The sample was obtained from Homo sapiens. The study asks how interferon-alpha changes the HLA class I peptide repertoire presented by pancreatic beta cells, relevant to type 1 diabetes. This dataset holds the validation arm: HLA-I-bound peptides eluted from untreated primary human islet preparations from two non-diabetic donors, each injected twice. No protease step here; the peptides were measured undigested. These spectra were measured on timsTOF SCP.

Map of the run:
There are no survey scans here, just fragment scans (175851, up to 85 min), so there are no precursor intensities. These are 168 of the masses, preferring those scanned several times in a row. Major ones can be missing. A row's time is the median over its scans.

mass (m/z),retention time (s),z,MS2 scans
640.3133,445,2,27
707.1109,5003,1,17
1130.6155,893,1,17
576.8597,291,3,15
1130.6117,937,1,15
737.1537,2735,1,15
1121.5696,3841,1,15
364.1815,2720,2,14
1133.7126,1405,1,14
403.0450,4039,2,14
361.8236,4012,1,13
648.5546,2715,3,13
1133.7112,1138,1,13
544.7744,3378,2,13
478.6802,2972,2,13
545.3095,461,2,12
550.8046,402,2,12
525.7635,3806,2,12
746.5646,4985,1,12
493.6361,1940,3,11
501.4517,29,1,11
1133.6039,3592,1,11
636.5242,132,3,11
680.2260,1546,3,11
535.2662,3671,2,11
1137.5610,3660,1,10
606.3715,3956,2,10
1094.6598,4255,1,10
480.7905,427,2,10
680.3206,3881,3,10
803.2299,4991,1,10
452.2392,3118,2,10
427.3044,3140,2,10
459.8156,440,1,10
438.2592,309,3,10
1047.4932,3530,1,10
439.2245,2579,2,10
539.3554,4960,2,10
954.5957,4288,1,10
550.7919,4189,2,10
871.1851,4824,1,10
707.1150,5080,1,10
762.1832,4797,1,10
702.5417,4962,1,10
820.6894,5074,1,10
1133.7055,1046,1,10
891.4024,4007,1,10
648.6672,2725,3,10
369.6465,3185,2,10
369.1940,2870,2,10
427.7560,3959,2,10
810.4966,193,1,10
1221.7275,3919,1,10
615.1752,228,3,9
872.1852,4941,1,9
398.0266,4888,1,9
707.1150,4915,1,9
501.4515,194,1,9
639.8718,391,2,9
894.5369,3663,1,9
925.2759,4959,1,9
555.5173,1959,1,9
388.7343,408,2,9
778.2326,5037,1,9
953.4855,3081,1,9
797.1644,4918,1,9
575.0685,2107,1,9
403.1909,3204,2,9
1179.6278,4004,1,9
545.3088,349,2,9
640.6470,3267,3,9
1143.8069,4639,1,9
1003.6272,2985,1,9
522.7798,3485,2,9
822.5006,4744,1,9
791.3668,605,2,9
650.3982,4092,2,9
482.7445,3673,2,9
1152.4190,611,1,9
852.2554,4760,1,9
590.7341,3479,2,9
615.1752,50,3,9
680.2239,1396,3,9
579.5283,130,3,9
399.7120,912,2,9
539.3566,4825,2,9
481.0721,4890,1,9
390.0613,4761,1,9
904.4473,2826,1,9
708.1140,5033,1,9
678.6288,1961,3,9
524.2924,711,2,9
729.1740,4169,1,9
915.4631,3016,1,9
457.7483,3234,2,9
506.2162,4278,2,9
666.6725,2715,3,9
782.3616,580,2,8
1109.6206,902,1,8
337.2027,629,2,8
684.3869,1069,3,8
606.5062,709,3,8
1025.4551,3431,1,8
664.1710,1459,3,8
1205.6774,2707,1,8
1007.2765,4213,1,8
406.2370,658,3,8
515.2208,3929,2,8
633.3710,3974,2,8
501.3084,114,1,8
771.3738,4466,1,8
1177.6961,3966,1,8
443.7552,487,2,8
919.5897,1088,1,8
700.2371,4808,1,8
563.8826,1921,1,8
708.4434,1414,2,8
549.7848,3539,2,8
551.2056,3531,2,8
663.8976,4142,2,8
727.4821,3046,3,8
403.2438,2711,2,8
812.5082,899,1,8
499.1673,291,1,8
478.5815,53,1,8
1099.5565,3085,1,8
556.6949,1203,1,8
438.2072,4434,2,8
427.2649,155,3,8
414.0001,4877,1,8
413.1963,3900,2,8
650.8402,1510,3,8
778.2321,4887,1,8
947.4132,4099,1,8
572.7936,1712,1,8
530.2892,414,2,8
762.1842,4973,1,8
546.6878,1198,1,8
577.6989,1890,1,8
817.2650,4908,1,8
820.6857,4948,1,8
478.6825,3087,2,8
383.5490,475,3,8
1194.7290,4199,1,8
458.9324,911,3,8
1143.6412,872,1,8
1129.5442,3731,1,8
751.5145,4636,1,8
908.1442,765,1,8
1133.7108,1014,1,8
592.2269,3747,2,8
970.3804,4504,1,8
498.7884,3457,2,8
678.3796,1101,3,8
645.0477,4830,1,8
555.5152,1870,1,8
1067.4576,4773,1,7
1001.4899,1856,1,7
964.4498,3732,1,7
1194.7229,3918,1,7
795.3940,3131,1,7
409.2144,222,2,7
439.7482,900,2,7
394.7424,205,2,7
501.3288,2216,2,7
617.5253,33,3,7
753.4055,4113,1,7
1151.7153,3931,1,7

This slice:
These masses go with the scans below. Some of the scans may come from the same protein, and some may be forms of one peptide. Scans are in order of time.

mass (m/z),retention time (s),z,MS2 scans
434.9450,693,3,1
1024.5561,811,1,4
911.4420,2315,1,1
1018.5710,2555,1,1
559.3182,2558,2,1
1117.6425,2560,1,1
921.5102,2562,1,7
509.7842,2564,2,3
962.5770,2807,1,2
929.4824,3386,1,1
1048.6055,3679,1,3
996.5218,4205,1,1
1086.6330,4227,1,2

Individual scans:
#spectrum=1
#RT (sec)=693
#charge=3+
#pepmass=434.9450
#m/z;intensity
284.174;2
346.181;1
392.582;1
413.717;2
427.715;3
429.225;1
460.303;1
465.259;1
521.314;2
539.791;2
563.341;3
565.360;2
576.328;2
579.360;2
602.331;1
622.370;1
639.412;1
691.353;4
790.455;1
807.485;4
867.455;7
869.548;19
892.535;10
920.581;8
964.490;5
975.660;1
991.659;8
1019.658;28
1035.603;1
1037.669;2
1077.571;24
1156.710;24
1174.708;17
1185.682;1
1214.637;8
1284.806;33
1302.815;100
Peptide: RARPVINIVHK (confident, 99%)
Assigned peaks: {"y2": 284.174, "y8²⁺": 460.303, "b5-NH3": 563.341, "y10-NH3²⁺": 565.360, "b7-NH3": 790.455, "b7": 807.485, "b8": 920.581, "a9": 991.659, "b9": 1019.658, "b10": 1156.710, "precursor": 1302.815}

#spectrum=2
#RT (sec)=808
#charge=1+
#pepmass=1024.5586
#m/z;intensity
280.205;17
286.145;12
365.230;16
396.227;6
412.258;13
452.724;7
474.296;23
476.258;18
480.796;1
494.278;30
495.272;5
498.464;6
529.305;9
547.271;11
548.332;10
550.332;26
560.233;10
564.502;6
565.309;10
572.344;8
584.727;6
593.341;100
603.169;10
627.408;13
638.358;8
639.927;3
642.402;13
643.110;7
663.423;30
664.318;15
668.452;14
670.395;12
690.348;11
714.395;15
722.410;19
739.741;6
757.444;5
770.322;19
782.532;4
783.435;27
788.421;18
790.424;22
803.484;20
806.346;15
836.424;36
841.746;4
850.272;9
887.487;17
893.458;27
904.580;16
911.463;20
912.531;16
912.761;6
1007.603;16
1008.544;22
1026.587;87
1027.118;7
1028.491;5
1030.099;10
Peptide: HVKEVQDGI (confident, 99%)
Assigned peaks: {"y3-H2O": 286.145, "b3": 365.230, "b4-H2O": 476.258, "b4": 494.278, "b5": 593.341, "y7": 788.421, "b7": 836.424, "y8": 887.487, "b8": 893.458}

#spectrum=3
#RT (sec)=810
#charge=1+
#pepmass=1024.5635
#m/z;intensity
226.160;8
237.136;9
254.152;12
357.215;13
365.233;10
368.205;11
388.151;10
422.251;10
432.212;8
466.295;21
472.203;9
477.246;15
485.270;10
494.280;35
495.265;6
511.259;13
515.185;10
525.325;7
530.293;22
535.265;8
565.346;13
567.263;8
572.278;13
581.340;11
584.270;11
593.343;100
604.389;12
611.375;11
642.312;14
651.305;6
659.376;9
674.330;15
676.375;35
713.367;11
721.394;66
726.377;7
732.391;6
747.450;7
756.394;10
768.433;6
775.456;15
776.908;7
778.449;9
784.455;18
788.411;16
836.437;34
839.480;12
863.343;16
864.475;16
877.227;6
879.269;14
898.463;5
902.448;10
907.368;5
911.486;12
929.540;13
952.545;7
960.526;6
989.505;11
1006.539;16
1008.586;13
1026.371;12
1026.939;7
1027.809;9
Same precursor as scan 2 and at about the same time. Recurring here: scan 2's b3, b4, b5, b7 and y7.
Peptide: HVKEVQDGI (confident, 99%)
Assigned peaks: {"b2": 237.136, "int. VKE": 357.215, "b3": 365.233, "y4": 432.212, "int. EVQD": 472.203, "b4-NH3": 477.246, "int. KEVQ": 485.270, "b4": 494.280, "a5": 565.346, "b5": 593.343, "y6-H2O": 642.312, "b6": 721.394, "y7": 788.411, "b7": 836.437, "precursor-H2O": 1006.539}

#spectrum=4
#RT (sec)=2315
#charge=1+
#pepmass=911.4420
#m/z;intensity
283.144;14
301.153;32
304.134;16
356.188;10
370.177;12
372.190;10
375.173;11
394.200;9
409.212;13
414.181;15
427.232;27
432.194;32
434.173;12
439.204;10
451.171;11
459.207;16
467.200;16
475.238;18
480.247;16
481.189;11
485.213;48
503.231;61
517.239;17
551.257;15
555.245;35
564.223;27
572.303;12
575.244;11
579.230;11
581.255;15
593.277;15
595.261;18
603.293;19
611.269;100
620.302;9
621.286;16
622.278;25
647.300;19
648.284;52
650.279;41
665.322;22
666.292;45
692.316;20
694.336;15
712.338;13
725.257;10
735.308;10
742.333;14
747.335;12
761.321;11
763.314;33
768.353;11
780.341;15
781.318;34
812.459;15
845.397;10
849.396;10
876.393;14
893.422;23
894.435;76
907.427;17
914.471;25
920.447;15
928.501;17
Peptide: AQTMAYNI (confident, 99%)
Assigned peaks: {"b3": 301.153, "int. TMA": 304.134, "y3": 409.212, "b4-H2O": 414.181, "b4": 432.194, "int. TMAY": 467.200, "a5": 475.238, "y4": 480.247, "b5": 503.231, "b6-H2O": 648.284, "b6": 666.292, "y6-H2O": 694.336, "y6": 712.338, "b7-NH3": 763.314, "b7": 780.341, "precursor-H2O": 893.422}

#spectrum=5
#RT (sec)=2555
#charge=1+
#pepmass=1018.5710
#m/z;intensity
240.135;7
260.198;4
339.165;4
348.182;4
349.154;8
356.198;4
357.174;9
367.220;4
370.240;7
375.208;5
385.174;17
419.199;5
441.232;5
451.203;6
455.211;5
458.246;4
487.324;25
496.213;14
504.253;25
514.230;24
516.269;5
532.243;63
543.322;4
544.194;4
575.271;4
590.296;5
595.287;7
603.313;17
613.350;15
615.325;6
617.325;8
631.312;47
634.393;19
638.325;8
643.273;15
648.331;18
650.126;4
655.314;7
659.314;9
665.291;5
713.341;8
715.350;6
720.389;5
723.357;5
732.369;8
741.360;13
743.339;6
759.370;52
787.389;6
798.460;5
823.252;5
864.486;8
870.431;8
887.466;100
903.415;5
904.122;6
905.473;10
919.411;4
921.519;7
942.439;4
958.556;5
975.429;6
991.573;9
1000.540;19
Peptide: PGTEFVQKL (confident, 99%)
Assigned peaks: {"y2": 260.198, "a4": 357.174, "int. FVQ": 375.208, "b4": 385.174, "y4": 487.324, "a5": 504.253, "b5-H2O": 514.230, "b5": 532.243, "a6": 603.313, "b6": 631.312, "y5": 634.393, "b7-H2O": 741.360, "b7": 759.370, "y7": 864.486, "b8-NH3": 870.431, "b8": 887.466}

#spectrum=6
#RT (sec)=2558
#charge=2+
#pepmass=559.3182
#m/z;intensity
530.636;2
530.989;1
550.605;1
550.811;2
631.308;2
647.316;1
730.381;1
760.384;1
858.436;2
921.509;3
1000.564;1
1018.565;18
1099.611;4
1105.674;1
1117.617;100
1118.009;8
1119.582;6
Compared with scan 5, this peptide measures about 99.06 Da heavier. Moved by the same mass: scan 5's b5 to 631.308 (b6 here), b6 to 730.381 (b7 here), b7 to 858.436 (b8 here).
Peptide: VPGTEFVQKL (confident, 99%)
Assigned peaks: {"precursor-NH3²⁺": 550.811, "b6": 631.308, "b7": 730.381, "b8": 858.436, "y8": 921.509, "y9-H2O": 1000.564, "y9": 1018.565, "precursor": 1117.617}

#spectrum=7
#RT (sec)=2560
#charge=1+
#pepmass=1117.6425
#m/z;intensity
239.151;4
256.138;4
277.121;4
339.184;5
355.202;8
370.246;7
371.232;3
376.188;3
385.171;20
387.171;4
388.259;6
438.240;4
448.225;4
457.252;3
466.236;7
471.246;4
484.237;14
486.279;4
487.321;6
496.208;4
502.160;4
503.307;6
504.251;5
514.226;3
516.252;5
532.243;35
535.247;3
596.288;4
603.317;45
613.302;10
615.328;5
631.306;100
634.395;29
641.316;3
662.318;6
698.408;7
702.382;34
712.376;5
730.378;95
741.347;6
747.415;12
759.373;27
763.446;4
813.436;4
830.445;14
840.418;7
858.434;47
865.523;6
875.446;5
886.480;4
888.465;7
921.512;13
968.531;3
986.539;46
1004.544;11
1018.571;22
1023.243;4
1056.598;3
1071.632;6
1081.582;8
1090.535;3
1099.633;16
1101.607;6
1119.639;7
Same neutral mass as scan 6, at another charge and at about the same time. The peaks in common include that scan's b6, b7, b8, y8 and y9.
Peptide: VPGTEFVQKL (confident, 99%)
Assigned peaks: {"int. EF": 277.121, "b4": 355.202, "y3-H2O": 370.246, "int. EFV": 376.188, "int. PGTE": 385.171, "y3": 388.259, "b5-H2O": 466.236, "b5": 484.237, "y4": 487.321, "int. FVQK": 503.307, "int. EFVQ": 504.251, "int. PGTEF": 532.243, "a6": 603.317, "b6-H2O": 613.302, "b6": 631.306, "y5": 634.395, "a7": 702.382, "b7-H2O": 712.376, "b7": 730.378, "y6": 763.446, "a8": 830.445, "b8-H2O": 840.418, "b8": 858.434, "y8": 921.512, "b9-H2O": 968.531, "b9": 986.539, "y9": 1018.571, "precursor-H2O": 1099.633}

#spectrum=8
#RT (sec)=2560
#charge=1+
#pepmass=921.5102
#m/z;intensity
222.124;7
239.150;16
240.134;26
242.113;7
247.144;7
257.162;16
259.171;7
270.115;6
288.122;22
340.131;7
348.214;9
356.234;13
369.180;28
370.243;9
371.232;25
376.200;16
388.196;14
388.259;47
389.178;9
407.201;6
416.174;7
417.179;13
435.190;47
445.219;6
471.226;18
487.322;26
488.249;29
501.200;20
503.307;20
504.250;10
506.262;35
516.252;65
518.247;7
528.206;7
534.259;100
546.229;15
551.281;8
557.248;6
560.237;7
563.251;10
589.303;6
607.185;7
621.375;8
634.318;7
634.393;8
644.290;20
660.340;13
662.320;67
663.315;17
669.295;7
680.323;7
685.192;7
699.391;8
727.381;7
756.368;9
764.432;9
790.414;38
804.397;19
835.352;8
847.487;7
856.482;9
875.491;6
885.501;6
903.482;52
Compared with scan 5, the neutral mass is about 97.06 Da lighter. Shared peaks include scan 5's y4 and y5. Shifted by that mass: that scan's b5 to 435.190 (b4 here), b6 to 534.259 (b5 here), b7 to 662.320 (b6 here), b8 to 790.414 (b7 here).
Peptide: GTEFVQKL (confident, 99%)
Assigned peaks: {"int. FV": 247.144, "int. QK": 257.162, "b3": 288.122, "int. VQK": 356.234, "y3-H2O": 370.243, "y3": 388.259, "a4": 407.201, "b4-H2O": 417.179, "b4": 435.190, "y4": 487.322, "int. FVQK": 503.307, "int. EFVQ": 504.250, "a5": 506.262, "b5-H2O": 516.252, "b5": 534.259, "a6": 634.318, "y5": 634.393, "b6": 662.320, "b6 iso1": 663.315, "b7": 790.414, "precursor-H2O": 903.482}

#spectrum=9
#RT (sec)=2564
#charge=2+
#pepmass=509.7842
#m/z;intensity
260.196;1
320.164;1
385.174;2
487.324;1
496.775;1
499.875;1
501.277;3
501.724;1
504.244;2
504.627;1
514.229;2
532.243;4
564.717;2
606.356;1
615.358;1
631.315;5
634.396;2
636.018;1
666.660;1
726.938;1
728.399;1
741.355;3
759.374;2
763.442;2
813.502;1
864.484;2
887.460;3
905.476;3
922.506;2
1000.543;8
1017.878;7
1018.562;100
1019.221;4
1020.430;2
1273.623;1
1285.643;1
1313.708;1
The same neutral mass as scan 5, at another charge and at about the same time. Recurring here: that scan's b5, b6, b7, b8, y2, y4, y5 and y7.
Peptide: PGTEFVQKL (confident, 99%)
Assigned peaks: {"y2": 260.196, "b4": 385.174, "y4": 487.324, "precursor-NH3²⁺": 501.277, "a5": 504.244, "b5-H2O": 514.229, "b5": 532.243, "b6": 631.315, "y5": 634.396, "b7-H2O": 741.355, "b7": 759.374, "y6": 763.442, "y7": 864.484, "b8": 887.460, "precursor": 1018.562}

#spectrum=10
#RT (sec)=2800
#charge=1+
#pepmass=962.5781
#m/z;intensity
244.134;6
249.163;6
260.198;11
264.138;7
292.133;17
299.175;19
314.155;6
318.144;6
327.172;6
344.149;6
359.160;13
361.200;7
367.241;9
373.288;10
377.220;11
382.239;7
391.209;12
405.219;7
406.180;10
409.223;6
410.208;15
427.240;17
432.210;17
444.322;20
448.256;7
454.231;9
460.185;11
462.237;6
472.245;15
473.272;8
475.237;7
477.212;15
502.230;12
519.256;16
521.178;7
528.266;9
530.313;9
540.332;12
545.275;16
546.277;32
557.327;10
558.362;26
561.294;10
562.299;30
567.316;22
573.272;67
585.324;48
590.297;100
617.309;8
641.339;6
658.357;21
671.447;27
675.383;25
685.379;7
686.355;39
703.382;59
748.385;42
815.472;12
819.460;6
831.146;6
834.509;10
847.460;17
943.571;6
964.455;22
Peptide: GAYLNALKI (confident, 99%)
Assigned peaks: {"y2": 260.198, "a3": 264.138, "b3": 292.133, "int. LNA": 299.175, "y3": 373.288, "a4": 377.220, "b4": 405.219, "y4": 444.322, "int. AYLN": 462.237, "b5-NH3": 502.230, "b5": 519.256, "y5": 558.362, "a6": 562.299, "b6-NH3": 573.272, "b6": 590.297, "y6": 671.447, "a7": 675.383, "b7-H2O": 685.379, "b7-NH3": 686.355, "b7": 703.382, "y7": 834.509}

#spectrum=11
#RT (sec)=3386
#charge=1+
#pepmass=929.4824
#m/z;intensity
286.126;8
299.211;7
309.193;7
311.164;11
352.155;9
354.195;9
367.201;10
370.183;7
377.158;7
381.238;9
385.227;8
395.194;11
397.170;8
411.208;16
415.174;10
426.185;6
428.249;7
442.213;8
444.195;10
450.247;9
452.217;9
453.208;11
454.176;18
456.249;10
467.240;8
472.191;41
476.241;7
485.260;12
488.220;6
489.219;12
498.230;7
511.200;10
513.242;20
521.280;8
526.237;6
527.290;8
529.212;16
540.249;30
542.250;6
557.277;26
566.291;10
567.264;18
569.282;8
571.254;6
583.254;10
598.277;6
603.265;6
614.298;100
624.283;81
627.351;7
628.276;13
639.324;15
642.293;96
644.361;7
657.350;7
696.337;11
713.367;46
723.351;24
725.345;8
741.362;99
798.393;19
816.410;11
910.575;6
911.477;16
Peptide: GPMGEGLVGL (confident, 99%)
Assigned peaks: {"b3": 286.126, "int. PMGE": 415.174, "a5": 444.195, "b5-H2O": 454.176, "b5": 472.191, "b6-H2O": 511.200, "b6": 529.212, "a7": 614.298, "b7-H2O": 624.283, "b7": 642.293, "y7": 644.361, "a8": 713.367, "b8-H2O": 723.351, "b8": 741.362, "b9": 798.393, "precursor-H2O": 911.477}

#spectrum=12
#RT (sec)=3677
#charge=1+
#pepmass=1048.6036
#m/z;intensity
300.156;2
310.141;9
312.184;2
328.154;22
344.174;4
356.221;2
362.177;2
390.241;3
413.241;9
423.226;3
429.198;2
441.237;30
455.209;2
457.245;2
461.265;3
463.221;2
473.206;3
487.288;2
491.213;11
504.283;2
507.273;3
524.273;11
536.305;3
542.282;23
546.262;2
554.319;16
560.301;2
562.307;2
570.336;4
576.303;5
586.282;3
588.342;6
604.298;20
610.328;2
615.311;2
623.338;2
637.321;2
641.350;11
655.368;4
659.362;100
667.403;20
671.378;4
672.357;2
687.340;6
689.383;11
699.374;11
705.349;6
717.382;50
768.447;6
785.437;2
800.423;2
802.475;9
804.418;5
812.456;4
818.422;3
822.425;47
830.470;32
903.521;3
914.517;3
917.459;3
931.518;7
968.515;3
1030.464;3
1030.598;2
Peptide: LLYPTEITV (confident, 99%)
Assigned peaks: {"int. PTE-H2O": 310.141, "int. PTE": 328.154, "int. YPT": 362.177, "b3": 390.241, "int. PTEI": 441.237, "y4": 461.265, "b4": 487.288, "int. YPTE": 491.213, "int. PTEIT": 542.282, "y5": 562.307, "b5-H2O": 570.336, "b5": 588.342, "y6-H2O": 641.350, "y6": 659.362, "a6": 689.383, "b6-H2O": 699.374, "b6": 717.382, "a7": 802.475, "y7-H2O": 804.418, "b7-H2O": 812.456, "y7": 822.425, "b7": 830.470, "a8": 903.521, "b8": 931.518, "precursor-H2O": 1030.598}

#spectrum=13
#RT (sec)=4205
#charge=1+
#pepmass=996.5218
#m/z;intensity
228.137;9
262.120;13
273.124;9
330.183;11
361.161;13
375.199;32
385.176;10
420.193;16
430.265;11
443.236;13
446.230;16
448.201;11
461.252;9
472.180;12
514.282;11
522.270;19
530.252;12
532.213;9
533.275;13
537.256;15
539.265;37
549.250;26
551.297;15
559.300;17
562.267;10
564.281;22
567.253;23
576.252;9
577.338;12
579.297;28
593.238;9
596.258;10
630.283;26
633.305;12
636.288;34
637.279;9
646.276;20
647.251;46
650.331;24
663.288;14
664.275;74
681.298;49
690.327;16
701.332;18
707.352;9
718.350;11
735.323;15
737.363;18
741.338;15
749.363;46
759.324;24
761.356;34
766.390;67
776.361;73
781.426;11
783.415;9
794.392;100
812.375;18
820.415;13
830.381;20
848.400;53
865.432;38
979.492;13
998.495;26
Peptide: SQGFFNLAL (confident, 99%)
Assigned peaks: {"b3": 273.124, "int. FNL": 375.199, "b4": 420.193, "y4": 430.265, "int. FFNL": 522.270, "a5": 539.265, "b5-H2O": 549.250, "b5": 567.253, "y5": 577.338, "b6-H2O": 663.288, "b6-NH3": 664.275, "b6": 681.298, "y6-NH3": 707.352, "a7": 766.390, "b7-H2O": 776.361, "y7": 781.426, "b7": 794.392, "b8-NH3": 848.400, "b8": 865.432, "precursor-NH3": 979.492}

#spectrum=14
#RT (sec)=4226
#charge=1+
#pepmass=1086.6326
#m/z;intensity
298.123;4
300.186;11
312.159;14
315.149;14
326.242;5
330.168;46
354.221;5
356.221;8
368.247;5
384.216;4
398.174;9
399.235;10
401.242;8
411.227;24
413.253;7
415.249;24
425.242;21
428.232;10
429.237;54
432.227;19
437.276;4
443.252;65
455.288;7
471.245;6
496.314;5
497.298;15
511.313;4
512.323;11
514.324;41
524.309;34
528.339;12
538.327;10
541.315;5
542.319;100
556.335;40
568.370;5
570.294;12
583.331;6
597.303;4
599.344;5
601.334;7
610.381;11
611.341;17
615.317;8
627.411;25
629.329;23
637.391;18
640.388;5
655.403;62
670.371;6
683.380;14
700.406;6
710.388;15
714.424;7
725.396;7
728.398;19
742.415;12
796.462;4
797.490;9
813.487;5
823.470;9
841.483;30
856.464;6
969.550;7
Peptide: VLSELLWQV (confident, 99%)
Assigned peaks: {"b3": 300.186, "int. LSE-H2O": 312.159, "int. LSE": 330.168, "int. ELL": 356.221, "a4": 401.242, "b4-H2O": 411.227, "int. LLW": 413.253, "int. LWQ": 428.232, "b4": 429.237, "y3": 432.227, "int. LSEL": 443.252, "a5": 514.324, "b5-H2O": 524.309, "int. LLWQ": 541.315, "b5": 542.319, "a6": 627.411, "b6-H2O": 637.391, "b6": 655.403, "a7": 813.487, "b7-H2O": 823.470, "b7": 841.483, "y7-H2O": 856.464, "b8": 969.550}

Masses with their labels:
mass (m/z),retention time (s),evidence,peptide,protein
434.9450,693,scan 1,RARPVINIVHK,ITGA3
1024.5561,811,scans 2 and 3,HVKEVQDGI,CSDE1
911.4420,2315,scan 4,AQTMAYNI,CSDE1
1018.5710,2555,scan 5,PGTEFVQKL,MAPK13
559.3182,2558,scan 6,VPGTEFVQKL,MAPK13
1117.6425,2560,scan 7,VPGTEFVQKL,MAPK13
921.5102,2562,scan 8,GTEFVQKL,MAPK13
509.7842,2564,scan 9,PGTEFVQKL,MAPK13
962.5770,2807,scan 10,GAYLNALKI,USP9X (or a close relative)
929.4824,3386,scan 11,GPMGEGLVGL,ITGA3
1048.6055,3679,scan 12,LLYPTEITV,ITGA3
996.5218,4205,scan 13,SQGFFNLAL,SEL1L3
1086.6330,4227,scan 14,VLSELLWQV,USP9X (or a close relative)

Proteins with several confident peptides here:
- Scans 1, 11 and 12: 3 peptides of Integrin alpha-3 (ITGA3, P26006). These scans cover residues 461-471, 802-811 and 830-838 of its 1051 residues.
- Scans 2, 3 and 4: 2 peptides of Cold shock domain-containing protein E1 (CSDE1, O75534). These scans cover residues 663-670 and 701-709 of its 798 residues.
- Scans 5, 6, 7, 8 and 9: 3 peptides of Mitogen-activated protein kinase 13 (MAPK13, O15264). These scans cover residues 241-250 of its 365 residues.
- Scans 10 and 14: 2 peptides of Ubiquitin carboxyl-terminal hydrolase 9X (USP9X, Q93008). These scans cover residues 1146-1154 and 2317-2325 of its 2554 residues. Each could also come from a close relative.